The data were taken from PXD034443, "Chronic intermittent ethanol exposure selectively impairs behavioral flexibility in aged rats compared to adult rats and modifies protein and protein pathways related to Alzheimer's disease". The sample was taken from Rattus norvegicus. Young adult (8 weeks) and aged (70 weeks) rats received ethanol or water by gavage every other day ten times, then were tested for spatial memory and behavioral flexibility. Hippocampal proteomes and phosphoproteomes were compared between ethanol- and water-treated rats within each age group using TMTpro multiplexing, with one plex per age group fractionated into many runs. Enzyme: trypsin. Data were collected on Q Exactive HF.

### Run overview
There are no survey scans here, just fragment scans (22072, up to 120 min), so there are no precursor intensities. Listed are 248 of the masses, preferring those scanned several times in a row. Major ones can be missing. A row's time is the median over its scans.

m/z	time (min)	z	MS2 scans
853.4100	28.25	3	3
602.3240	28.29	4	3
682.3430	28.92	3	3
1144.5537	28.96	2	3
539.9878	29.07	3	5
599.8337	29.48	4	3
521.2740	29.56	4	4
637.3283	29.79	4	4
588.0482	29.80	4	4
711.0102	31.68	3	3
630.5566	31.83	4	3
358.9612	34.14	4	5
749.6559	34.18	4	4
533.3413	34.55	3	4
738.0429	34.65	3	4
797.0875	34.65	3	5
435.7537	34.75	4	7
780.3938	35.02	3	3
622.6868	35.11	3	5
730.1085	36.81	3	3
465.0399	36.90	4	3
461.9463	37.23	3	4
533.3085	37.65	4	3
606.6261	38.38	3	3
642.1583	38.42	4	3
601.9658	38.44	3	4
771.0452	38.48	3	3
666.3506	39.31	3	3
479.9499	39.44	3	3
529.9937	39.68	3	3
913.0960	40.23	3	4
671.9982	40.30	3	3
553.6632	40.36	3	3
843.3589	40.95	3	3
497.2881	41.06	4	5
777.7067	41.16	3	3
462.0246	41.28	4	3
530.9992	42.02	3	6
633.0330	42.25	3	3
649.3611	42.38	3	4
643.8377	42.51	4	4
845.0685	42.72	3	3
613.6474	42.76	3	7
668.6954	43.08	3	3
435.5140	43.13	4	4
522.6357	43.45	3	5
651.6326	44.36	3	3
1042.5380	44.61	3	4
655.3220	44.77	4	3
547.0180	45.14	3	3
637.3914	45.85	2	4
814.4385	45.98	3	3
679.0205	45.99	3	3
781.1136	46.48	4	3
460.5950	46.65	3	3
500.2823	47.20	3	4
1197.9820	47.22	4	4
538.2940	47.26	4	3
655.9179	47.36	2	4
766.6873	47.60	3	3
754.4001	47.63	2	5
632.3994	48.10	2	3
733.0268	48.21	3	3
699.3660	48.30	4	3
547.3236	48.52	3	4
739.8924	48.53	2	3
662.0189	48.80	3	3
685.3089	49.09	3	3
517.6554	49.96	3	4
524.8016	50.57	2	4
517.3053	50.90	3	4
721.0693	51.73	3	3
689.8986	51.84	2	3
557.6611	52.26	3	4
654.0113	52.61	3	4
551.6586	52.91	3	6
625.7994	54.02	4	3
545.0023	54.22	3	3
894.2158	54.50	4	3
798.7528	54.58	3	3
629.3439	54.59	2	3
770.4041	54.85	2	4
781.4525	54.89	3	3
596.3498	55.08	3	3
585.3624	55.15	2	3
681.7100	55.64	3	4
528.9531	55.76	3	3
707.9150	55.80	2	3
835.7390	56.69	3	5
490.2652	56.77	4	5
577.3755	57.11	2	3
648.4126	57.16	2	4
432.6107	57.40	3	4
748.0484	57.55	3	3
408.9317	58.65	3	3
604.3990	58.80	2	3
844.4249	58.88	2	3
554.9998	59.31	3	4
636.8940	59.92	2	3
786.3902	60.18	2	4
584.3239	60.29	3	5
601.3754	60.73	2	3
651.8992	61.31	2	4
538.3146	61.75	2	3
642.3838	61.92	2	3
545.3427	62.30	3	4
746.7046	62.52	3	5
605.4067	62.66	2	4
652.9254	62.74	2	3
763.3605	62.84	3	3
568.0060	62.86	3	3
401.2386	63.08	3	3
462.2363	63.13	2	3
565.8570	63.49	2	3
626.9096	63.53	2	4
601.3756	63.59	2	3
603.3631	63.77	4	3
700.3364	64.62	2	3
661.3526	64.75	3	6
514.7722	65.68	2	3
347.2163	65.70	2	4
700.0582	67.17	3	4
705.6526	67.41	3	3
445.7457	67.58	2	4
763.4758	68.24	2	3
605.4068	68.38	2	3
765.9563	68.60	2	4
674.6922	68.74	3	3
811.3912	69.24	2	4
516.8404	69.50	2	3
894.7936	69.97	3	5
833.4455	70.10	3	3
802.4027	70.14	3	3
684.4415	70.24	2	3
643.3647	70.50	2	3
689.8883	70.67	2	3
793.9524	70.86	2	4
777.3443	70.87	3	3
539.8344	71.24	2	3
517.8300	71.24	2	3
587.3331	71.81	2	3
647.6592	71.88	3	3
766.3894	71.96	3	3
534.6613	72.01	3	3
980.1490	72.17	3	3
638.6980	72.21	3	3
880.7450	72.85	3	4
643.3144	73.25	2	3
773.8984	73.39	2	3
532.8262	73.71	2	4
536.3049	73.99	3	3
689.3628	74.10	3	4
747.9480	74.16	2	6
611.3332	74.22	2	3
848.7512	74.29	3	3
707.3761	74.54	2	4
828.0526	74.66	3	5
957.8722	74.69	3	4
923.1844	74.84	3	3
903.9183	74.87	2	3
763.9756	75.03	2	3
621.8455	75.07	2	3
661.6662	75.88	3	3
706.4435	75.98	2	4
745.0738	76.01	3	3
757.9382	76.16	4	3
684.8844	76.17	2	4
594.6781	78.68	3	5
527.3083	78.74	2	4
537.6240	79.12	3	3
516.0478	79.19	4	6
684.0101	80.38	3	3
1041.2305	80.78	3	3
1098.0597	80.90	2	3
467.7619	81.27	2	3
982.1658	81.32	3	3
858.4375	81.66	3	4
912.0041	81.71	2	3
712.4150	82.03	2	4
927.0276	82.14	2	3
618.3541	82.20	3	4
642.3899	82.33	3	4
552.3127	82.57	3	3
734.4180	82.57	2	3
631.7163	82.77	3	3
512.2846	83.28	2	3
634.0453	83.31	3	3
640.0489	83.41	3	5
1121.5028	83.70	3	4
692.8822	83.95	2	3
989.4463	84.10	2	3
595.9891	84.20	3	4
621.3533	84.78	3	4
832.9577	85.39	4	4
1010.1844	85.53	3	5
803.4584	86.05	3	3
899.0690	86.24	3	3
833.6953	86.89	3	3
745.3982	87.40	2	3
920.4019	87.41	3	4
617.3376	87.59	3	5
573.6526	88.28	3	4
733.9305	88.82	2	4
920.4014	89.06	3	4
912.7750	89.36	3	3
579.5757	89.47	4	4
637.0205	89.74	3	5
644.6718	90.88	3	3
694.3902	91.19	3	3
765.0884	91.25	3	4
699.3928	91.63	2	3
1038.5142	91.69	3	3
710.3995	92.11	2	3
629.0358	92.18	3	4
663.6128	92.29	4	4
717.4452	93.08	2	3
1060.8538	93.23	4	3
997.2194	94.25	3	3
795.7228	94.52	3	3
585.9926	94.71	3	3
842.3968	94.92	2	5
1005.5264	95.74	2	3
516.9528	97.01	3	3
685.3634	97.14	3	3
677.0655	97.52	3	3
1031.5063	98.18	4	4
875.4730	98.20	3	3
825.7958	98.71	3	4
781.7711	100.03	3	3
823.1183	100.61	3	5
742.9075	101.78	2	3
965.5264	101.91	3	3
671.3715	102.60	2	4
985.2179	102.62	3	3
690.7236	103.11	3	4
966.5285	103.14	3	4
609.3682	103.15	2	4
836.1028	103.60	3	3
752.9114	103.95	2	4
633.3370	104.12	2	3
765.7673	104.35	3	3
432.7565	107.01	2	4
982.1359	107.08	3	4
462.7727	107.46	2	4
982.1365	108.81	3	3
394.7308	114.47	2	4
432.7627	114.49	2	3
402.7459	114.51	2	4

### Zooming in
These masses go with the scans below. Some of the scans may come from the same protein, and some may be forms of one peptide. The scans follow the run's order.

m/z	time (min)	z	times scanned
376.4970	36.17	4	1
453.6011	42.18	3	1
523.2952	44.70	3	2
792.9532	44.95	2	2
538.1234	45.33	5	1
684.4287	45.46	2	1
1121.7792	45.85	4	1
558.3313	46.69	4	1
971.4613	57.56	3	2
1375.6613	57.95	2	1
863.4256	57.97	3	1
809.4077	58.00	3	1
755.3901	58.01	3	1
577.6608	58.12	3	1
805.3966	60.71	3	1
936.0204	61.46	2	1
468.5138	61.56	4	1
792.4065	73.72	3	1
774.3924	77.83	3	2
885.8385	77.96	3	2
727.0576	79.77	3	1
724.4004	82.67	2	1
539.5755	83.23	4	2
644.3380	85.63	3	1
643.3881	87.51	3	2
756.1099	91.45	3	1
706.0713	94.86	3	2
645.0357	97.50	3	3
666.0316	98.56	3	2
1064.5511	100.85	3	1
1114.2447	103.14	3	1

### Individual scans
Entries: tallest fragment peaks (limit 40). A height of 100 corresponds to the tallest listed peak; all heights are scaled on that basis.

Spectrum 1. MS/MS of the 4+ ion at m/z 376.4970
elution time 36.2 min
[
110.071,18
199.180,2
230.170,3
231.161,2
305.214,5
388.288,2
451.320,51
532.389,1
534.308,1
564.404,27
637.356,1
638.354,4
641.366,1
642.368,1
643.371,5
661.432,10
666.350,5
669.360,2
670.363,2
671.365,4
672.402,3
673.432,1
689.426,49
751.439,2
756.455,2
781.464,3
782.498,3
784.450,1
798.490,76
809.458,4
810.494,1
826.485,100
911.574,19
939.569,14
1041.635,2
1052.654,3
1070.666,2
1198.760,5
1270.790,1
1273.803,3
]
Annotation: y1 +K[+304.2071] (451.320), y2 +L (564.404), b1^2 +[+304.2071]-R (231.161), b3 +VE (689.426), b4 +H (826.485), b5 +I (939.569), b6 +L (1052.654), b3-NH3 (672.402), b4-NH3 (809.458), a2 (532.389), a3 (661.432), a4 (798.490), a5 (911.574), H immonium (110.071), whole tag (305.214)
Ranking:
#1 [+304.2071]-RVEHILK[+304.2071] (0.98)
Source protein: Disabled homolog 2-interacting protein (Dab2ip, Q6P730)

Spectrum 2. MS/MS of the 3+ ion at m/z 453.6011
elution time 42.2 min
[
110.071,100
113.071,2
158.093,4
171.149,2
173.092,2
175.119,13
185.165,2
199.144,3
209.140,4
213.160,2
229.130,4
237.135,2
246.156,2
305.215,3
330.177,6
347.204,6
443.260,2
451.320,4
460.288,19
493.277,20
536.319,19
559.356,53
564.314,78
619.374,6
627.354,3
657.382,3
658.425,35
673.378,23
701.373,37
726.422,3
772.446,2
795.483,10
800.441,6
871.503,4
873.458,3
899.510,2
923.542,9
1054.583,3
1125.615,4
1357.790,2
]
Annotation: y1 +R (175.119), y2 +A (246.156), y3 +T (347.204), y4 +L (460.288), y5 +V (559.356), y6 +V (658.425), y7 +H (795.483), y9 +GA (923.542), b2 +[+304.2071]-MG (493.277), b3 +A (564.314), b4 +H (701.373), b5 +V (800.441), b6 +V (899.510), y1-NH3 (158.093), y2-NH3 (229.130), y3-NH3 (330.177), y4-NH3 (443.260), a3 (536.319), a4 (673.378), a5 (772.446), internal VV-CO (171.149), internal TA (173.092), internal VL-CO (185.165), internal VV (199.144), internal HV-CO (209.140), internal VL (213.160), internal HV (237.135), H immonium (110.071), whole tag (305.215)
Ranking:
#1 [+304.2071]-MGAHVVLTAR (0.99)
Source protein: 11-beta-hydroxysteroid dehydrogenase 1 (Hsd11b1, P16232)

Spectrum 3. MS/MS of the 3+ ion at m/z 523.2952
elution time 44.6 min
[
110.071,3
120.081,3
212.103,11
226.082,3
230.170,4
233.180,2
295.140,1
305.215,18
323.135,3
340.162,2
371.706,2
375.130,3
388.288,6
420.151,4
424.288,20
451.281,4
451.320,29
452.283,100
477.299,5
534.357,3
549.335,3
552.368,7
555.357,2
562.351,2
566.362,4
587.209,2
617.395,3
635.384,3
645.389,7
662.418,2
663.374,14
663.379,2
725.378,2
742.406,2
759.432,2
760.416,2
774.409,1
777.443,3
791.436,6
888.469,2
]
Annotation: y1 +K[+304.2071] (451.320), y2 +T (552.368), y4 +N[-17.0265]Q (777.443), b1 +[+304.2071]-F (452.283), b2 +P (549.335), b3 +N (663.379), b4 +Q (791.436), y2-H2O (534.357), y3-H2O (662.418), y4-H2O (759.432), y4-NH3 (760.416), b4-NH3 (774.409), a1 (424.288), a3 (635.384), internal PN (212.103), internal QN[-17.0265] (226.082), internal PNQ (340.162), F immonium (120.081), whole tag (305.215)
Ranking:
#1 [+304.2071]-FPNQN[-17.0265]QTK[+304.2071] (0.40)
#2 [+304.2071]-FPNQNQ[-17.0265]TK[+304.2071] (0.35)
#3 other (0.25)
Source protein: Cytochrome c oxidase subunit 6B1 (Cox6b1, A6JA04), if the peptide is right

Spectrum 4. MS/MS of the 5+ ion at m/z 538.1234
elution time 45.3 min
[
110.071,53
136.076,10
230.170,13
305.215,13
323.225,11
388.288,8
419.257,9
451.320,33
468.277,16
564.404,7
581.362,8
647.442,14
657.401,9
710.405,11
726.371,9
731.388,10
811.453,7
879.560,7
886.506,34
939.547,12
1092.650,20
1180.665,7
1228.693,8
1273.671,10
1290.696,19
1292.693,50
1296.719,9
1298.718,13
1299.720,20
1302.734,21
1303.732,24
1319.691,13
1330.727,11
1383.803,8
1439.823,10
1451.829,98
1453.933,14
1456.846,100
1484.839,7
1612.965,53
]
Annotation: y1 +K[+304.2071] (451.320), y3 +PV (647.442), b1 +[+304.2071]-Y (468.277), b2 +L (581.362), b3 +E (710.405), b4 +T (811.453), b8 (1298.718), H immonium (110.071), Y immonium (136.076), whole tag (305.215), b8 13C (1299.720)
Ranking:
#1 [+304.2071]-YLETHPRPPK[+304.2071]PDPVK[+304.2071] (0.99)
Source protein: Metastasis-associated protein MTA1 (Mta1, Q62599)

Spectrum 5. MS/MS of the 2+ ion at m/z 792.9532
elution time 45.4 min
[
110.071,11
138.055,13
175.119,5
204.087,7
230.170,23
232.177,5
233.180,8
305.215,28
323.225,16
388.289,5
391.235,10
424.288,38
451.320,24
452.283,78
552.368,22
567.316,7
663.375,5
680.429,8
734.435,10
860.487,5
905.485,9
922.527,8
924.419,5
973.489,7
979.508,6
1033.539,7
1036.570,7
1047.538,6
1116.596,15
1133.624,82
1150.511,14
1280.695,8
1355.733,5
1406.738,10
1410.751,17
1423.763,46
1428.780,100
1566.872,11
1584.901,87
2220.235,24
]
Annotation: y1 +K[+304.2071] (451.320), y2 +T (552.368), y3 +Q (680.429), y5 +QN (922.527), y6 +N (1036.570), y7 +P (1133.624), y7^2 (567.316), b1 +[+304.2071]-F (452.283), b3 +PN (663.375), b5 +QN (905.485), b6 +Q (1033.539), a1 (424.288), precursor (1584.901), whole tag (305.215)
Ranking:
#1 [+304.2071]-FPNQNQTK[+304.2071] (0.99)
Source protein: Cytochrome c oxidase subunit 6B1 (Cox6b1, A6JA04)

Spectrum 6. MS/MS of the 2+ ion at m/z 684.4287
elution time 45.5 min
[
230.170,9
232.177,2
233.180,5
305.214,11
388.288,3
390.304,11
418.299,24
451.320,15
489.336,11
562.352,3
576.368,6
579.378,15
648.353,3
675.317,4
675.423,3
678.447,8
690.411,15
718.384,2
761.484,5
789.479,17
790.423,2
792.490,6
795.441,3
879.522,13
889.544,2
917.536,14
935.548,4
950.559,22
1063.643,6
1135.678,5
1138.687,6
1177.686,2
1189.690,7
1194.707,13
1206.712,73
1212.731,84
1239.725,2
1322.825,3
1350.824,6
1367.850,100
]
Annotation: y1 +K[+304.2071] (451.320), y2 +Q (579.378), y3 +V (678.447), y4 +N (792.490), y5 +S (879.522), y6 +A (950.559), b1 +[+304.2071]-I (418.299), b2 +A (489.336), b3 +S (576.368), b4 +N (690.411), b5 +V (789.479), b6 +Q (917.536), y2-NH3 (562.352), a1 (390.304), a5 (761.484), a6 (889.544), precursor-H2O^2 (675.423), precursor (1367.850), whole tag (305.214)
Ranking:
#1 [+304.2071]-IASNVQK[+304.2071] (0.99)
Source protein: Myc box-dependent-interacting protein 1 (Bin1, O08839)

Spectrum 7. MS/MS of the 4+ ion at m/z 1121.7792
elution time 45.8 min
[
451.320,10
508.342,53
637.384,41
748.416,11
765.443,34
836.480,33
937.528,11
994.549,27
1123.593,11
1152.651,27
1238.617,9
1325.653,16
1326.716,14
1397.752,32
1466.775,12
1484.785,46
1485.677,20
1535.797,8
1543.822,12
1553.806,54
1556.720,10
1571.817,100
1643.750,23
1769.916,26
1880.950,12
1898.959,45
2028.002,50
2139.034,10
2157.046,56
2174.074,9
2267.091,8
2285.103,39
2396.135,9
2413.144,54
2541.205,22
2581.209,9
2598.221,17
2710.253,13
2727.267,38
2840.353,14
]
Annotation: y1 +K[+304.2071] (451.320), y2 +G (508.342), y3 +E (637.384), y4 +Q (765.443), y5 +A (836.480), y6 +T (937.528), y7 +G (994.549), y8 +E (1123.593), y9 +D (1238.617), y10 +S (1325.653), y11 +C[+57.0215] (1485.677), y12 +A (1556.720), y13 +S (1643.750), b6 (1152.651), b8 +SS (1326.716), b9 +A (1397.752), b10 +S (1484.785), b11 +S (1571.817), b13 +PT (1769.916), b14 +E (1898.959), b15 +E (2028.002), b16 +E (2157.046), b17 +Q (2285.103), y4-NH3 (748.416), b10-H2O (1466.775), b11-H2O (1553.806), b14-H2O (1880.950), b16-H2O (2139.034), b17-H2O (2267.091), b18-H2O (2396.135), b20-H2O (2581.209), b21-H2O (2710.253), a11 (1543.822)
Ranking:
#1 [+304.2071]-K[+304.2071]EGGGDSSASSPTEEEQEQGEISAC[+57.0215]SDEGTAQEGK[+304.2071] (0.99)
Source protein: MARCKS-related protein (Marcksl1, Q9EPH2)

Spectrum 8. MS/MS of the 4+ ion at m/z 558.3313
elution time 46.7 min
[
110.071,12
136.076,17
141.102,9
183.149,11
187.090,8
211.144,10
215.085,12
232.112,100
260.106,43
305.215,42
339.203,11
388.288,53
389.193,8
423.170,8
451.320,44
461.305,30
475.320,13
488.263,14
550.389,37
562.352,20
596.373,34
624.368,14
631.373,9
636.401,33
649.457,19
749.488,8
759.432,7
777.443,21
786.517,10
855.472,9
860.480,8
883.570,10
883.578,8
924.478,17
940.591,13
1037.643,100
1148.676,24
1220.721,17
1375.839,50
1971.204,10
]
Annotation: y1 +K[+304.2071] (451.320), y2 +V (550.389), y3 +V (649.457), y4 +H (786.517), y5 +P (883.570), y6 +G (940.591), y7 +P (1037.643), y10 +PLQ (1375.839), y12 +YK[+304.2071] (1971.204), b2 +C[+57.0215]V (260.106), b3 +Y (423.170), b4 +K[+304.2071] (855.472), y8-NH3 (1148.676), a2 (232.112), internal PL-CO (183.149), internal PL (211.144), internal PLQ (339.203), internal PGPH (389.193), internal PGPHV (488.263), internal YK[+304.2071] (596.373), H immonium (110.071), Y immonium (136.076), whole tag (305.215)
Ranking:
#1 C[+57.0215]VYK[+304.2071]PLQPGPHVVK[+304.2071] (0.99)
Source protein: Filamin B (Flnb, A0A0G2JXT8)

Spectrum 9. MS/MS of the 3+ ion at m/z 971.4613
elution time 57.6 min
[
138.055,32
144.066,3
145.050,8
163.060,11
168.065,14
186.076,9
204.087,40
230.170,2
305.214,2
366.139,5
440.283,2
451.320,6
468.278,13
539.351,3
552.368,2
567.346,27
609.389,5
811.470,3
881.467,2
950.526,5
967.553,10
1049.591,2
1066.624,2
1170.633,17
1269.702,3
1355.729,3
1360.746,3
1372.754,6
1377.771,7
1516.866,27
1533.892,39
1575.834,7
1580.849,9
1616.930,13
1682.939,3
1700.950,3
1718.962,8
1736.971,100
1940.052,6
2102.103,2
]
Annotation: y1 +K[+304.2071] (451.320), y2 +T (552.368), y3 +G (609.389), y6 +PFN (967.553), y7 +V (1066.624), b1 +[+304.2071]-Y (468.278), b2 +V (567.346), b4 +PF (811.470), y6-NH3 (950.526), y7-NH3 (1049.591), a1 (440.283), a2 (539.351), oxonium HexNAc fragment (138.055), oxonium HexNAc fragment (144.066), oxonium HexNAc-2H2O (168.065), oxonium HexNAc-H2O (186.076), oxonium HexNAc (204.087), oxonium HexHexNAc (366.139), Y0 (1533.892), Y1 (1736.971), Y2 (1940.052), Y3 (2102.103), whole tag (305.214)
Ranking:
#1 [+304.2071]-YVPFN[+1378.4757]GTK[+304.2071] (0.90)
Source protein: Neurofascin (Nfasc, P97685)

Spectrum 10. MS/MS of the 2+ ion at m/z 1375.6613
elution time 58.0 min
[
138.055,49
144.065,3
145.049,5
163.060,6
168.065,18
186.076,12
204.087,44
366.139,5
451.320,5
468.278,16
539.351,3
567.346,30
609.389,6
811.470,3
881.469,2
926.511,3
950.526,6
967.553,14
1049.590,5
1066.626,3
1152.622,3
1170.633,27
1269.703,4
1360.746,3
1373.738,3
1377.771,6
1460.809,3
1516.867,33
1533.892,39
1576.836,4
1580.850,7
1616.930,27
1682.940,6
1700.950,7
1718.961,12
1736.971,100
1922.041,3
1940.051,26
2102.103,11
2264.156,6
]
Annotation: y1 +K[+304.2071] (451.320), y3 +GT (609.389), y6 +PFN (967.553), y7 +V (1066.626), b1 +[+304.2071]-Y (468.278), b2 +V (567.346), b4 +PF (811.470), y6-NH3 (950.526), y7-NH3 (1049.590), a2 (539.351), oxonium HexNAc fragment (138.055), oxonium HexNAc fragment (144.065), oxonium HexNAc-2H2O (168.065), oxonium HexNAc-H2O (186.076), oxonium HexNAc (204.087), oxonium HexHexNAc (366.139), Y0 (1533.892), Y1 (1736.971), Y2 (1940.051), Y3 (2102.103), Y4 (2264.156)
Ranking:
#1 [+304.2071]-YVPFN[+1216.4229]GTK[+304.2071] (0.90)
Source protein: Neurofascin (Nfasc, P97685)

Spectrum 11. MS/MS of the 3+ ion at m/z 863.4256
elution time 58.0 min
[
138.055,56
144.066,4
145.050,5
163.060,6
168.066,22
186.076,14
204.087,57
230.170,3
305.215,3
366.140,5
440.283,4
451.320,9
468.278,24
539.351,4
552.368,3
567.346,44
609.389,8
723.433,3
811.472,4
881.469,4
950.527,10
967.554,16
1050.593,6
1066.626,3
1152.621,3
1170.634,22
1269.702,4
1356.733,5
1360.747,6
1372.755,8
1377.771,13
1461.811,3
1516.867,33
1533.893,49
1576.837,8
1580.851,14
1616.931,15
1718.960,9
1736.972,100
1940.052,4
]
Annotation: y1 +K[+304.2071] (451.320), y2 +T (552.368), y3 +G (609.389), y4 +N (723.433), y6 +PF (967.554), y7 +V (1066.626), b1 +[+304.2071]-Y (468.278), b2 +V (567.346), b4 +PF (811.472), y6-NH3 (950.527), a1 (440.283), a2 (539.351), oxonium HexNAc fragment (138.055), oxonium HexNAc fragment (144.066), oxonium HexNAc-2H2O (168.066), oxonium HexNAc-H2O (186.076), oxonium HexNAc (204.087), oxonium HexHexNAc (366.140), Y0 (1533.893), Y1 (1736.972), Y2 (1940.052), whole tag (305.215)
Ranking:
#1 [+304.2071]-YVPFN[+1054.3700]GTK[+304.2071] (0.90)
Source protein: Neurofascin (Nfasc, P97685)

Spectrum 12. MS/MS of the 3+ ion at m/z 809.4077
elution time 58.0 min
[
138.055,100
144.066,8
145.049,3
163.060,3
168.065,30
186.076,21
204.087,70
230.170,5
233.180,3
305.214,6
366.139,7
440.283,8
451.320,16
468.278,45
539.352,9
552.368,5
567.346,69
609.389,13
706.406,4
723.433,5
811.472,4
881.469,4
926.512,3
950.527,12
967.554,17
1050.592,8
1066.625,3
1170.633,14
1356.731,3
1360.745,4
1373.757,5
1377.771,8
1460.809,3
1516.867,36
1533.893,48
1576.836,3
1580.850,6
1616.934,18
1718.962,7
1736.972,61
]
Annotation: y1 +K[+304.2071] (451.320), y2 +T (552.368), y3 +G (609.389), y4 +N (723.433), y6 +PF (967.554), y7 +V (1066.625), b1 +[+304.2071]-Y (468.278), b2 +V (567.346), b4 +PF (811.472), y4-NH3 (706.406), y6-NH3 (950.527), a1 (440.283), a2 (539.352), oxonium HexNAc fragment (138.055), oxonium HexNAc fragment (144.066), oxonium HexNAc-2H2O (168.065), oxonium HexNAc-H2O (186.076), oxonium HexNAc (204.087), oxonium HexHexNAc (366.139), Y0 (1533.893), Y1 (1736.972), whole tag (305.214)
Ranking:
#1 [+304.2071]-YVPFN[+892.3172]GTK[+304.2071] (0.90)
Source protein: Neurofascin (Nfasc, P97685)

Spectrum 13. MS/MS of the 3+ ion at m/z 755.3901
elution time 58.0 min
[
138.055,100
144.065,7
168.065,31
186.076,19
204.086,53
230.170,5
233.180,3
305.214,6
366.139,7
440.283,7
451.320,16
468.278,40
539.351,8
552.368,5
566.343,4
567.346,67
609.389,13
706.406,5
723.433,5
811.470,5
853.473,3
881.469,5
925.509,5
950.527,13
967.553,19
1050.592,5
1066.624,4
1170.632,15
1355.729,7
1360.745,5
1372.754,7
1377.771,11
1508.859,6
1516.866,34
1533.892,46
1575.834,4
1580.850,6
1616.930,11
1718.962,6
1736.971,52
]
Annotation: y1 +K[+304.2071] (451.320), y2 +T (552.368), y3 +G (609.389), y4 +N (723.433), y6 +PF (967.553), y7 +V (1066.624), b1 +[+304.2071]-Y (468.278), b2 +V (567.346), b4 +PF (811.470), b5 +N (925.509), y4-NH3 (706.406), y5-NH3 (853.473), y6-NH3 (950.527), a1 (440.283), a2 (539.351), oxonium HexNAc fragment (138.055), oxonium HexNAc fragment (144.065), oxonium HexNAc-2H2O (168.065), oxonium HexNAc-H2O (186.076), oxonium HexNAc (204.086), oxonium HexHexNAc (366.139), Y0 (1533.892), Y1 (1736.971), whole tag (305.214)
Ranking:
#1 [+304.2071]-YVPFN[+730.2644]GTK[+304.2071] (0.90)
Source protein: Neurofascin (Nfasc, P97685)

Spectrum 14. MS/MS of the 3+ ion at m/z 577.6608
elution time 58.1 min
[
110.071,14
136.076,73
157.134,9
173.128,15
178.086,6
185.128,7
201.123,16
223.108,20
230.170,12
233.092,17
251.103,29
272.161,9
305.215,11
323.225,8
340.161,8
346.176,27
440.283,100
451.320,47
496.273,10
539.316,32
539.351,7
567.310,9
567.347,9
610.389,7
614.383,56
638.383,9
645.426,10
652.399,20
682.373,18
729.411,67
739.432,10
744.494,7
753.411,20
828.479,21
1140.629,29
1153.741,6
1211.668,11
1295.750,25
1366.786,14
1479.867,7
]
Annotation: y1 +K[+304.2071] (451.320), y2 +Y (614.383), y3 +D (729.411), y4 +V (828.479), y5^2 +Y (496.273), b4 (739.432), a1 (440.283), internal LA-CO (157.134), internal SL-CO (173.128), internal LA (185.128), internal SL (201.123), internal SLA (272.161), Y immonium (136.076), whole tag (305.215)
Ranking:
#1 [+304.2071]-YSLAYVDYK[+304.2071] picked at isotope +1 (0.99)
Source protein: Mitochondrial import receptor subunit TOM34 (Tomm34, Q3KRD5)

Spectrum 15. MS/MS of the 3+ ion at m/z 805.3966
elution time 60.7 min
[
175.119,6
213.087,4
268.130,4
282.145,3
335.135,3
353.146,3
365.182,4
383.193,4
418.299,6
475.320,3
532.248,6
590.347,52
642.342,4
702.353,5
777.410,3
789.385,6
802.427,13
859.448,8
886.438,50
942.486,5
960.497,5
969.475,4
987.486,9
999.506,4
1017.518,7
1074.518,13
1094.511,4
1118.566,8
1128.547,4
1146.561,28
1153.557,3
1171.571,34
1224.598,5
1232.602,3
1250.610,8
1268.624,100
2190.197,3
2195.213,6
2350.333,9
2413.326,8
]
Annotation: y1 +R (175.119), y6 (532.248), y8 +GL (702.353), y9 +S (789.385), y10 +P (886.438), y11 +T (987.486), y12 +S (1074.518), y13 +P (1171.571), y14 +P (1268.624), b1 +[+304.2071]-L (418.299), b2 +G (475.320), b3 +D (590.347), b5 +PD (802.427), b6 +G (859.448), b7 +T (960.497), b8 +G (1017.518), b9 +E (1146.561), y11-H2O (969.475), y13-H2O (1153.557), y14-H2O (1250.610), b7-H2O (942.486), b8-H2O (999.506), b9-H2O (1128.547), a9 (1118.566), internal DP (213.087), internal PPS (282.145), internal PPST (383.193)
Ranking:
#1 [+304.2071]-LGDPDGTGEPPSTPSGLGAGGDR (0.99)
Source protein: DM1 locus, WD repeat containing (Dmwd, F1M3D2)

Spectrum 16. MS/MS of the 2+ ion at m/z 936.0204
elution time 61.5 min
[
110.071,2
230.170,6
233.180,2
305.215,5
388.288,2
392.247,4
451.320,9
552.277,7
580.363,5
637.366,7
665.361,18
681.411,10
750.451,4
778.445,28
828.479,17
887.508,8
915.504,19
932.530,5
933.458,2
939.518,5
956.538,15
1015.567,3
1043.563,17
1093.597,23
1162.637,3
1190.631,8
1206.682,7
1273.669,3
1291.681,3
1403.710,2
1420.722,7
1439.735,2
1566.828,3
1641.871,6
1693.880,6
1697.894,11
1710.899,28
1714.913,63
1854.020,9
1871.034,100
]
Annotation: y1 +K[+304.2071] (451.320), y2 +E (580.363), y3 +T (681.411), y4 +F (828.479), y5 +Q (956.538), y6 +H (1093.597), y7 +L (1206.682), b1 +[+304.2071]-S (392.247), b2 +C[+57.0215] (552.277), b3 +L (665.361), b4 +L (778.445), b5 +H (915.504), b6 +Q (1043.563), b7 +F (1190.631), b8 +T (1291.681), b9 +E (1420.722), y5-NH3 (939.518), b8-H2O (1273.669), a3 (637.366), a4 (750.451), a5 (887.508), a6 (1015.567), a7 (1162.637), precursor (1871.034), H immonium (110.071), whole tag (305.215)
Ranking:
#1 [+304.2071]-SC[+57.0215]LLHQFTEK[+304.2071] (0.99)
Source protein: Ras-related protein Rab-14 (Rab14, P61107)

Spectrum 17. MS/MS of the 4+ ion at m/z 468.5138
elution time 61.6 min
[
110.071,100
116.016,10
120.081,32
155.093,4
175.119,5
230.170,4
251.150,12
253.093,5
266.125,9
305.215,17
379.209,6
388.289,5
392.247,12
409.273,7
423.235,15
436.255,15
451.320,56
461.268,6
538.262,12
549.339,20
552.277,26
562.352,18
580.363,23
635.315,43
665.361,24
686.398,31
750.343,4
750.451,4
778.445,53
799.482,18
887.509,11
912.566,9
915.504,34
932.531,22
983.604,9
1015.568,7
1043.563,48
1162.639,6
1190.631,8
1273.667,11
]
Same neutral mass as scan 16, at another charge and at about the same time. Shared peaks include that scan's b2, b3, b4, b5, b6, b7, y1 and y2.
Annotation: y1 +K[+304.2071] (451.320), y2 +E (580.363), b1 +[+304.2071]-S (392.247), b2 +C[+57.0215] (552.277), b3 +L (665.361), b4 +L (778.445), b5 +H (915.504), b6 +Q (1043.563), b7 +F (1190.631), y2-H2O (562.352), b8-H2O (1273.667), a4 (750.451), a5 (887.509), a6 (1015.568), a7 (1162.639), internal LH (251.150), internal HQ (266.125), internal LHQ (379.209), H immonium (110.071), F immonium (120.081), whole tag (305.215)
Ranking:
#1 [+304.2071]-SC[+57.0215]LLHQFTEK[+304.2071] (0.99)
Source protein: Ras-related protein Rab-14 (Rab14, P61107)

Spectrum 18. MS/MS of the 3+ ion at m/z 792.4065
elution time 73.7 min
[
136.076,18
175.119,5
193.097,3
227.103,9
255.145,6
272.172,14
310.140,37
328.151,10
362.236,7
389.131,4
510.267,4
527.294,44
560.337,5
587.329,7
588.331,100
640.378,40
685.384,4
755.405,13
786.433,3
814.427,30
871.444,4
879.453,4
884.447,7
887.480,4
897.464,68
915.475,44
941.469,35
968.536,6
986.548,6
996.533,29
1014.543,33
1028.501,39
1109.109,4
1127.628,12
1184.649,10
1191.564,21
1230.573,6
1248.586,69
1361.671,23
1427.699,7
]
Annotation: y1 +R (175.119), y2 +P (272.172), y5 +PSA (527.294), y6 +L (640.378), y7 +D (755.405), y8 +E (884.447), y9 +G (941.469), y10 +S (1028.501), y11 +Y (1191.564), y12 +G (1248.586), y13 +I (1361.671), b1 +[+304.2071]-G (362.236), b3 +PE (588.331), b4 +P (685.384), b5 +E (814.427), b6 +T (915.475), b7 +V (1014.543), b8 +I (1127.628), b9 +G (1184.649), y2-NH3 (255.145), y5-NH3 (510.267), y12-H2O (1230.573), b6-H2O (897.464), b7-H2O (996.533), a3 (560.337), a5 (786.433), a6 (887.480), a7 (986.548), internal PE (227.103), internal PET-H2O (310.140), internal PET (328.151), internal SGED (389.131), Y immonium (136.076)
Ranking:
#1 [+304.2071]-GPEPETVIGYSGEDLPSAPR (0.99)
Source protein: Neurofascin (Nfasc, P97685)

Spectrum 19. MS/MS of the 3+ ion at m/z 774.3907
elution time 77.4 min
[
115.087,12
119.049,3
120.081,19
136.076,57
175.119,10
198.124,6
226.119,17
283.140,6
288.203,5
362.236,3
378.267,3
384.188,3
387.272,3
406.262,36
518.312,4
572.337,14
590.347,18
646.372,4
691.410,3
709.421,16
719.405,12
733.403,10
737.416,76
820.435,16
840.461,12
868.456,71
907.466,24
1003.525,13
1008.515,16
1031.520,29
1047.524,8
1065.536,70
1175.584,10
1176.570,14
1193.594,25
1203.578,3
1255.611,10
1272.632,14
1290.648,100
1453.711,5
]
Annotation: y1 +R (175.119), y2 +L (288.203), y3 +V (387.272), y4 +M (518.312), y5 +Q (646.372), y6 +S (733.403), y7 +S (820.435), y8 +S (907.466), y9 +T (1008.515), y10 +G (1065.536), y11 +Q (1193.594), y12 +P (1290.648), y13 +Y (1453.711), b1 +[+304.2071]-T (406.262), b3 +PS (590.347), b4 +F (737.416), b5 +M (868.456), b6 +Y (1031.520), y10-H2O (1047.524), y11-H2O (1175.584), y11-NH3 (1176.570), y12-H2O (1272.632), b3-H2O (572.337), b4-H2O (719.405), a1 (378.267), a4 (709.421), a5 (840.461), a6 (1003.525), internal PQ-CO (198.124), internal PQ (226.119), internal PQG (283.140), internal PQGT (384.188), F immonium (120.081), Y immonium (136.076)
Ranking:
#1 [+304.2071]-TPSFMYPQGTSSSQMVLR (0.99)
Source protein: Neurofascin (Nfasc, P97685)

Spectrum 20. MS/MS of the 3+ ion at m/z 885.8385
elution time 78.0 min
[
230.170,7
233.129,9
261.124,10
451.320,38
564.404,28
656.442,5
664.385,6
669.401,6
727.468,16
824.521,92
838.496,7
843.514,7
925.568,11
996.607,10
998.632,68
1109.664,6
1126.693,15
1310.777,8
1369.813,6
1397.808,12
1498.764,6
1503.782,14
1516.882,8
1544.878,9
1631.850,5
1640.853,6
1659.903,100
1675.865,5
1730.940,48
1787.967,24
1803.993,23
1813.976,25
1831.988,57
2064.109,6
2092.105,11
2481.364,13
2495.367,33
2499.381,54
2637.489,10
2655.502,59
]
Annotation: y1 +K[+304.2071] (451.320), y2 +I (564.404), y3 +Y (727.468), y4 +P (824.521), y5 +T (925.568), y6 +A (996.607), b6 (998.632), b7 +Q (1126.693), b9 +PS (1310.777), b10 +S (1397.808), b11 +F (1544.878), b12 +D (1659.903), b13 +A (1730.940), b14 +T (1831.988), b16 +PY (2092.105), y12-NH3 (1640.853), b3-NH3 (656.442), b7-NH3 (1109.664), b14-H2O (1813.976), a10 (1369.813), a11 (1516.882), a14 (1803.993), a16 (2064.109), precursor (2655.502), internal PY-CO (233.129), internal PY (261.124)
Ranking:
#1 [+304.2071]-VIRPLDQPSSFDATPYIK[+304.2071] (0.99)
Source protein: Cullin-associated NEDD8-dissociated protein 1 (Cand1, P97536)

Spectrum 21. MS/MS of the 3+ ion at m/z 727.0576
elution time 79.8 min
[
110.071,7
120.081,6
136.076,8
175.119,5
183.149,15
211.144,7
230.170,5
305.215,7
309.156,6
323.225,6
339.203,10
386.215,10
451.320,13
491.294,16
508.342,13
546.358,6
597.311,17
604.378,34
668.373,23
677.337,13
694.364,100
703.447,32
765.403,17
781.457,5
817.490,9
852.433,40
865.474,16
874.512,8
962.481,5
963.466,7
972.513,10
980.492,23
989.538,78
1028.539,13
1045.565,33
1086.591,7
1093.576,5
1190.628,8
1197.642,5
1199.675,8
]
Annotation: y1 +R (175.119), y3 +PN (386.215), y5 +PN (597.311), y6 +P (694.364), y7 +A (765.403), y8 +S (852.433), y9 +Q (980.492), y10 +L (1093.576), y11 +P (1190.628), b1 +[+304.2071]-W (491.294), b2 +L (604.378), b3 +V (703.447), b4 +N (817.490), b5 +G (874.512), b6 +D (989.538), b7 +P (1086.591), b8 +L (1199.675), y6-NH3 (677.337), y9-H2O (962.481), y9-NH3 (963.466), b6-NH3 (972.513), internal PL-CO (183.149), internal PL (211.144), internal PPN (309.156), internal PLQ (339.203), whole tag (305.215)
Ranking:
#1 [+304.2071]-WLVNGDPLQSAPPNPNR (0.99)
Source protein: Neurofascin (Nfasc, P97685)

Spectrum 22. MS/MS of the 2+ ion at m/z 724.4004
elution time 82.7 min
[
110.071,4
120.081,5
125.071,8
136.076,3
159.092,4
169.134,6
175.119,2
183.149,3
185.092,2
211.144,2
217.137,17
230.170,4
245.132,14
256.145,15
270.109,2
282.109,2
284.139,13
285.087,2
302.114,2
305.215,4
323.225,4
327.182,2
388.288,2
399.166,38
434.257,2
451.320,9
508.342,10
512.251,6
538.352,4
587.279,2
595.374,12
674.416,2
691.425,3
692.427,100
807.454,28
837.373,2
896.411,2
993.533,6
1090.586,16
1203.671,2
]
Annotation: y1 +K[+304.2071] (451.320), y2 +G (508.342), y3 +S (595.374), y4 +P (692.427), y5 +D (807.454), y6 +W (993.533), y7 +P (1090.586), y8 +L (1203.671), b2 +IM (245.132), y4-H2O (674.416), a2 (217.137), internal LP-CO (183.149), internal PS (185.092), internal LP (211.144), internal PW-CO (256.145), internal PW (284.139), internal WD (302.114), internal PWD (399.166), internal LPWD (512.251), W immonium (159.092), whole tag (305.215)
Ranking:
#1 IMLPWDPSGK[+304.2071] (0.99)
Source protein: Small ribosomal subunit protein uS3 (Rps3, P62909)

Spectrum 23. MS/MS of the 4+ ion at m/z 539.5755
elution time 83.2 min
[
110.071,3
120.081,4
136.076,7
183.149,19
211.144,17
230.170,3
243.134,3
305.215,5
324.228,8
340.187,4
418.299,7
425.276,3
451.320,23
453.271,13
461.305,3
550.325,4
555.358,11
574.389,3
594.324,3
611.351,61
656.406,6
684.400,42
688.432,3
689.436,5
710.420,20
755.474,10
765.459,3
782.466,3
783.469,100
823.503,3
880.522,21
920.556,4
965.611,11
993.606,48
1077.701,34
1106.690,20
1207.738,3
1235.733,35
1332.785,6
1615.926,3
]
Annotation: y1 +K[+304.2071] (451.320), y2 +C[+57.0215] (611.351), y3 +V (710.420), y4 +L (823.503), y5 +P (920.556), b1 +[+304.2071]-I (418.299), b2 +H (555.358), b3 +E (684.400), b4 +V (783.469), b5 +P (880.522), b6 +L (993.606), b7 +L (1106.690), b8 +E (1235.733), b9 +P (1332.785), y2-NH3 (594.324), b4-H2O (765.459), a3 (656.406), a4 (755.474), a6 (965.611), a8 (1207.738), internal PL-CO (183.149), internal PL (211.144), internal LE (243.134), internal PLL (324.228), internal LEP (340.187), internal PLLE (453.271), internal PLLEP (550.325), H immonium (110.071), whole tag (305.215)
Ranking:
#1 [+304.2071]-IHEVPLLEPLVC[+57.0215]K[+304.2071] (0.99)
Source protein: DM1 locus, WD repeat containing (Dmwd, F1M3D2)

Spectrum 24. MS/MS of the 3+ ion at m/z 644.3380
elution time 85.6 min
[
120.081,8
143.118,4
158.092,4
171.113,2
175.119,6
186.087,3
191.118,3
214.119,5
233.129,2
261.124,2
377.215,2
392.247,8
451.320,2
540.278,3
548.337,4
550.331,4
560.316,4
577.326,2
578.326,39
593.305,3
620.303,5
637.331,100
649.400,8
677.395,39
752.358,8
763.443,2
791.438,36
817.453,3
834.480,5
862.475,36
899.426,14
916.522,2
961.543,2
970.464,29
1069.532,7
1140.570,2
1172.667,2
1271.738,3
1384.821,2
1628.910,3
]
Annotation: y1 +R (175.119), y3 +TT (377.215), y4 +Y (540.278), y5 +P (637.331), y6 +D (752.358), y7 +F (899.426), y8 +A (970.464), y9 +V (1069.532), y10 +A (1140.570), b1 +[+304.2071]-S (392.247), b2 +W (578.326), b3 +V (677.395), b4 +N (791.438), b5 +A (862.475), b6 +V (961.543), y1-NH3 (158.092), y5-NH3 (620.303), b2-H2O (560.316), a2 (550.331), a3 (649.400), a4 (763.443), a5 (834.480), internal AV-CO (143.118), internal AV (171.113), internal NA (186.087), internal VN (214.119), internal PY-CO (233.129), internal PY (261.124), F immonium (120.081)
Ranking:
#1 [+304.2071]-SWVNAVAFDPYTTR (0.99)
Source protein: DM1 locus, WD repeat containing (Dmwd, F1M3D2)

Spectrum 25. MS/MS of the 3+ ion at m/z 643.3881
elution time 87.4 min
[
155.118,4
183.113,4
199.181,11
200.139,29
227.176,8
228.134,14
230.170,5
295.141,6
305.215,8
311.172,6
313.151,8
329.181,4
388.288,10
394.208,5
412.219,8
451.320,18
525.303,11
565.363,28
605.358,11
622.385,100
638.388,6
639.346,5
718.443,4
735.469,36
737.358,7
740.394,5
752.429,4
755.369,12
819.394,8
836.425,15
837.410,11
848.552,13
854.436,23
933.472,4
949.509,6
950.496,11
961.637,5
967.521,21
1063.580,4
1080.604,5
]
Annotation: y1 +K[+304.2071] (451.320), y2 +N (565.363), y3 +G (622.385), y4 +I (735.469), y5 +L (848.552), y6 +I (961.637), b2 +NL (228.134), b3 +T (329.181), b7 (755.369), b8 +V (854.436), b9 +I (967.521), b10 +I (1080.604), y3-NH3 (605.358), y4-NH3 (718.443), b3-H2O (311.172), b7-H2O (737.358), b8-H2O (836.425), b8-NH3 (837.410), b9-H2O (949.509), b9-NH3 (950.496), b10-NH3 (1063.580), a2 (200.139), internal II-CO (199.181), internal II (227.176), internal TNP-H2O (295.141), internal TNP (313.151), internal PNTV (412.219), internal PNTVI (525.303), internal PNTVII (638.388), whole tag (305.215)
Ranking:
#1 NLTNPNTVIILIGNK[+304.2071] (0.99)
Source protein: Ras-related protein Rab-14 (Rab14, P61107)

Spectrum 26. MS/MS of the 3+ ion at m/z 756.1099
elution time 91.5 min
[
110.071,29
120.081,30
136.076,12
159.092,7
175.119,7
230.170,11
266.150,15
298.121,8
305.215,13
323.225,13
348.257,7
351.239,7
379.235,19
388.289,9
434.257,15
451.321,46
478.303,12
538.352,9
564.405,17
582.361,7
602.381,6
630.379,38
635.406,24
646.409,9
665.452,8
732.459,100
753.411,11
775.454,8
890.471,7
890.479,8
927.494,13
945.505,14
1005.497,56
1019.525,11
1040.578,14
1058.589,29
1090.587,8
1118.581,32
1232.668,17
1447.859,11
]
Annotation: y1 +K[+304.2071] (451.321), y2 +L (564.405), b4 (753.411), b5 +H (890.471), b6 +D (1005.497), b7 +I (1118.581), a7 (1090.587), H immonium (110.071), Y immonium (136.076), whole tag (305.215)
Ranking:
#1 [+304.2071]-DIGYHDILVLC[+57.0215]VLK[+304.2071] (0.90)
Source protein: Phosphoribosyl transferase domain containing 1 (Prtfdc1, A0ABK0LLE0)
Likely interfering peptide: [+304.2071]-DLIEDEAEEVGVTLK[+304.2071] [z=3] - b3 (646.409), y3 (665.452), b4 (775.454), b5 (890.479), b6 (1019.525)

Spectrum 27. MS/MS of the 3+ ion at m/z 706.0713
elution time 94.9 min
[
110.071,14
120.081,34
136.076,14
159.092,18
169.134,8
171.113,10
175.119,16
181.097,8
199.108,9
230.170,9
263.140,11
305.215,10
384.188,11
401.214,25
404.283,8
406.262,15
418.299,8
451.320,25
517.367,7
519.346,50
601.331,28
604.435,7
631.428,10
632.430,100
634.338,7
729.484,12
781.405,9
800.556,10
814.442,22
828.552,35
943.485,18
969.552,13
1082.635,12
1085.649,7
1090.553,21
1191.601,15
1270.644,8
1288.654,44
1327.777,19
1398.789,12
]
Annotation: y1 +R (175.119), y3 +PE (401.214), y5 +SI (601.331), y7 +NV (814.442), y8 +E (943.485), y9 +F (1090.553), y10 +T (1191.601), y11 +P (1288.654), b1 +[+304.2071]-T (406.262), b2 +L (519.346), b3 +L (632.430), b4 +P (729.484), b5 +V (828.552), y3-NH3 (384.188), y11-H2O (1270.644), b10-H2O (1398.789), a3 (604.435), a5 (800.556), internal PT-CO (171.113), internal PT-H2O (181.097), internal PT (199.108), F immonium (120.081), whole tag (305.215)
Ranking:
#1 [+304.2071]-TLLPVPTFENVSIPER (0.99)
Source protein: Large ribosomal subunit protein uL16m (Mrpl16, Q5M818)

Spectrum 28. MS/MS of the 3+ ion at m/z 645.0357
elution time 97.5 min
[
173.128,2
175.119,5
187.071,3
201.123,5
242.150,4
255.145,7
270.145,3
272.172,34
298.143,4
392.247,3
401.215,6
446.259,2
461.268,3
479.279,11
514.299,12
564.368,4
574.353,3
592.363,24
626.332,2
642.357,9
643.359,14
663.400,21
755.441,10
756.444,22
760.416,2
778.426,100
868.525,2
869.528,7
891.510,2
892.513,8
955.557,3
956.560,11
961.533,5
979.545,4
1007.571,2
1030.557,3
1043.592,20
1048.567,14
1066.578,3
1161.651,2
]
Annotation: y1 +R (175.119), y2 +P (272.172), y3 +E (401.215), y4 +I (514.299), y5 +Q (642.357), y6 +L (755.441), y7 +L (868.525), y8 +S (955.557), b1 +[+304.2071]-S (392.247), b2 +S (479.279), b3 +L (592.363), b4 +A (663.400), b5 +D (778.426), b6 +I (891.510), y2-NH3 (255.145), b2-H2O (461.268), b3-H2O (574.353), b5-H2O (760.416), a3 (564.368), internal SL-CO (173.128), internal AD (187.071), internal SL (201.123), internal LQ (242.150)
Ranking:
#1 [+304.2071]-SSLADISSLLQIEPR (0.99)
Source protein: Mitochondrial import receptor subunit TOM34 (Tomm34, Q3KRD5)

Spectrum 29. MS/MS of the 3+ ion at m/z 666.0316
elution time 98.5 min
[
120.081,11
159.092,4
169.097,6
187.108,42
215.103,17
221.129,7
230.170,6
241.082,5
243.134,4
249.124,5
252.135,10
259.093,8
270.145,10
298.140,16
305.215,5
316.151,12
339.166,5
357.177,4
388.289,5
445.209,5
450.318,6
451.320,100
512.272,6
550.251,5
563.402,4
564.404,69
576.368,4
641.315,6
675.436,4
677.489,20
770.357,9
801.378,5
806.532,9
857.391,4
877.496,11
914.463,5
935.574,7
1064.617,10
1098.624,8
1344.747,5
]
Annotation: y1 +K[+304.2071] (451.320), y2 +I (564.404), y3 +L (677.489), y4 +E (806.532), y5 +E (935.574), y6 +E (1064.617), b2 +DV (215.103), b3 +T (316.151), b5 +FS (550.251), b3-H2O (298.140), b4-H2O (445.209), b8-H2O (801.378), b9-H2O (914.463), a2 (187.108), internal PA (169.097), internal TF-CO (221.129), internal EE-H2O (241.082), internal IE (243.134), internal TF (249.124), internal PAT-H2O (252.135), internal EE (259.093), internal PAT (270.145), internal SPAT (357.177), internal PATIE (512.272), internal PATIEE (641.315), F immonium (120.081), whole tag (305.215)
Ranking:
#1 DVTFSPATIEEELIK[+304.2071] (0.99)
Source protein: Mesencephalic astrocyte-derived neurotrophic factor (Manf, P0C5H9)

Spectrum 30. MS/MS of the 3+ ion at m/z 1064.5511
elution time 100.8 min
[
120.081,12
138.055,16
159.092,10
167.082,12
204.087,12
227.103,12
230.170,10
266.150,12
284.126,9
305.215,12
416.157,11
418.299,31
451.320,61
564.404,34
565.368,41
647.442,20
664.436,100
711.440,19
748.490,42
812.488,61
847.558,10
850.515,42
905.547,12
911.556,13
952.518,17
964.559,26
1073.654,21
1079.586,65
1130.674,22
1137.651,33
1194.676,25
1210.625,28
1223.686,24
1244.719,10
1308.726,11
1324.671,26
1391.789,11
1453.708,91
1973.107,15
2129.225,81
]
Annotation: y1 +K[+304.2071] (451.320), y2 +L (564.404), y3 +M[+15.9949] (711.440), y4 +T (812.488), y5 +V (911.556), y7 +PE (1137.651), y8 +G (1194.676), y9 +N (1308.726), b1 +[+304.2071]-L (418.299), b2 +F (565.368), b3 +V (664.436), b4 +W (850.515), b5 +N (964.559), b6 +D (1079.586), b7 +M (1210.625), b8 +N (1324.671), b9 +E (1453.708), y3-CH4SO (647.442), y4-CH4SO (748.490), y5-CH4SO (847.558), y7-CH4SO (1073.654), y8-CH4SO (1130.674), y9-CH4SO (1244.719), y10-CH4SO (1391.789), internal EP (227.103), internal GPE (284.126), internal WND (416.157), F immonium (120.081), W immonium (159.092), whole tag (305.215)
Ranking:
#1 [+304.2071]-LFVWNDMNEPSVFNGPEVTM[+15.9949]LK[+304.2071] (0.99)
Source protein: Glucosidase II alpha subunit (Ganab, D3ZAN3)

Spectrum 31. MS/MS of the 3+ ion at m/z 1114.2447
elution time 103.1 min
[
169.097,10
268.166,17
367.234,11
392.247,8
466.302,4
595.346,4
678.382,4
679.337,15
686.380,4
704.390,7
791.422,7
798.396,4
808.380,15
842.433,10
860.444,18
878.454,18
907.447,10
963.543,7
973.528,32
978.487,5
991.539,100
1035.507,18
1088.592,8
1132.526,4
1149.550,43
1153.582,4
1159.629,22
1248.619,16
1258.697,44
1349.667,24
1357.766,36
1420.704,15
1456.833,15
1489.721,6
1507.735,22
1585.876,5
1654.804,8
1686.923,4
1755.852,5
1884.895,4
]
Annotation: y7 (679.337), y8 +E (808.380), y9 +V (907.447), y10 +A (978.487), y11 +G (1035.507), y12 +N (1149.550), y13 +V (1248.619), y14 +T (1349.667), y15 +A (1420.704), y16 +S (1507.735), y17 +F (1654.804), y18 +T (1755.852), y19 +E (1884.895), b1 +[+304.2071]-S (392.247), b4 +PSQ (704.390), b5 +S (791.422), b6 +S (878.454), b7 +L (991.539), b8 +P (1088.592), b9 +A (1159.629), b10 +V (1258.697), b11 +V (1357.766), b12 +V (1456.833), b13 +E (1585.876), b14 +T (1686.923), y12-NH3 (1132.526), y16-H2O (1489.721), b4-H2O (686.380), b6-H2O (860.444), b7-H2O (973.528), a7 (963.543), internal PA (169.097), internal PAV (268.166), internal PAVV (367.234), internal PAVVV (466.302), internal PAVVVE (595.346)
Ranking:
#1 [+304.2071]-SPSQSSLPAVVVETFSATVNGAVEGSTTTGR (0.99)
Source protein: a variant or close relative of Myc box-dependent-interacting protein 1 (Bin1, O08839)

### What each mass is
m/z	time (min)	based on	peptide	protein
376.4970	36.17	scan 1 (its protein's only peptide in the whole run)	[+304.2071]-RVEHILK[+304.2071]	Dab2ip (rests on one peptide)
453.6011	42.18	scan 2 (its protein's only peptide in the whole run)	[+304.2071]-MGAHVVLTAR	Hsd11b1 (rests on one peptide)
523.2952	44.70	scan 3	[+304.2071]-FPNQN[-17.0265]QTK[+304.2071] (only a guess)	Cox6b1, if the peptide is right
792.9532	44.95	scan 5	[+304.2071]-FPNQNQTK[+304.2071]	Cox6b1
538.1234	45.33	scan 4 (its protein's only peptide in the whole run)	[+304.2071]-YLETHPRPPK[+304.2071]PDPVK[+304.2071]	Mta1 (rests on one peptide)
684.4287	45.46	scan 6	[+304.2071]-IASNVQK[+304.2071]	Bin1
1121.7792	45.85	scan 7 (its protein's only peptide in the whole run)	[+304.2071]-K[+304.2071]EGGGDSSASSPTEEEQEQGEISAC[+57.0215]SDEGTAQEGK[+304.2071]	Marcksl1 (rests on one peptide)
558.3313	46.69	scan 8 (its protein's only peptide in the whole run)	C[+57.0215]VYK[+304.2071]PLQPGPHVVK[+304.2071]	Flnb (rests on one peptide)
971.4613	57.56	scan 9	[+304.2071]-YVPFN[+1378.4757]GTK[+304.2071]	Nfasc
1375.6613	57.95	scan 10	[+304.2071]-YVPFN[+1216.4229]GTK[+304.2071]	Nfasc
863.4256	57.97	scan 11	[+304.2071]-YVPFN[+1054.3700]GTK[+304.2071]	Nfasc
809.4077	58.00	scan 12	[+304.2071]-YVPFN[+892.3172]GTK[+304.2071]	Nfasc
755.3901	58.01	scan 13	[+304.2071]-YVPFN[+730.2644]GTK[+304.2071]	Nfasc
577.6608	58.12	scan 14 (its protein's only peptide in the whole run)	[+304.2071]-YSLAYVDYK[+304.2071] picked at isotope +1	Tomm34 (rests on one peptide)
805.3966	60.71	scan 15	[+304.2071]-LGDPDGTGEPPSTPSGLGAGGDR	Dmwd
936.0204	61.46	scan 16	[+304.2071]-SC[+57.0215]LLHQFTEK[+304.2071]	Rab14
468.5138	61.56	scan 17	[+304.2071]-SC[+57.0215]LLHQFTEK[+304.2071]	Rab14
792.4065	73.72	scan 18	[+304.2071]-GPEPETVIGYSGEDLPSAPR	Nfasc
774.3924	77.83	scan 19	[+304.2071]-TPSFMYPQGTSSSQMVLR	Nfasc
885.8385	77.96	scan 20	[+304.2071]-VIRPLDQPSSFDATPYIK[+304.2071]	Cand1
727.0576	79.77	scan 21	[+304.2071]-WLVNGDPLQSAPPNPNR	Nfasc
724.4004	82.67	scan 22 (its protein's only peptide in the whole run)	IMLPWDPSGK[+304.2071]	Rps3 (rests on one peptide)
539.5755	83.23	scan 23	[+304.2071]-IHEVPLLEPLVC[+57.0215]K[+304.2071]	Dmwd
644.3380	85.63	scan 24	[+304.2071]-SWVNAVAFDPYTTR	Dmwd
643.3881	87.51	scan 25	NLTNPNTVIILIGNK[+304.2071]	Rab14
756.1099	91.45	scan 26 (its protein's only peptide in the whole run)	[+304.2071]-DIGYHDILVLC[+57.0215]VLK[+304.2071]	Prtfdc1 (rests on one peptide)
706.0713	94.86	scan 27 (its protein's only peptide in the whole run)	[+304.2071]-TLLPVPTFENVSIPER	Mrpl16 (rests on one peptide)
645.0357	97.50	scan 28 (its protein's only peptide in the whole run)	[+304.2071]-SSLADISSLLQIEPR	Tomm34 (rests on one peptide)
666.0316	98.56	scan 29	DVTFSPATIEEELIK[+304.2071]	Manf
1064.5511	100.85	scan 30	[+304.2071]-LFVWNDMNEPSVFNGPEVTM[+15.9949]LK[+304.2071]	Ganab
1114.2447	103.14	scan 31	[+304.2071]-SPSQSSLPAVVVETFSATVNGAVEGSTTTGR	a variant or close relative of Bin1

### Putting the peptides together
- Scans 6 and 31: 2 peptides of Myc box-dependent-interacting protein 1 (Bin1, O08839) or of its close relatives.
- Scans 9, 10, 11, 12, 13, 18, 19 and 21: 4 peptides of Neurofascin (Nfasc, P97685). These scans cover residues 243-260, 370-386, 810-829 and 862-869 of its 1240 residues.
- Scans 14 and 28: 2 peptides of Mitochondrial import receptor subunit TOM34 (Tomm34, Q3KRD5). These scans cover residues 101-109 and 279-293 of its 309 residues.
- Scans 15, 23 and 24: 3 peptides of DM1 locus, WD repeat containing (Dmwd, F1M3D2). These scans cover residues 100-122, 366-379 and 578-590 of its 678 residues.
- Scans 16, 17 and 25: 2 peptides of Ras-related protein Rab-14 (Rab14, P61107). These scans cover residues 25-34 and 111-125 of its 215 residues.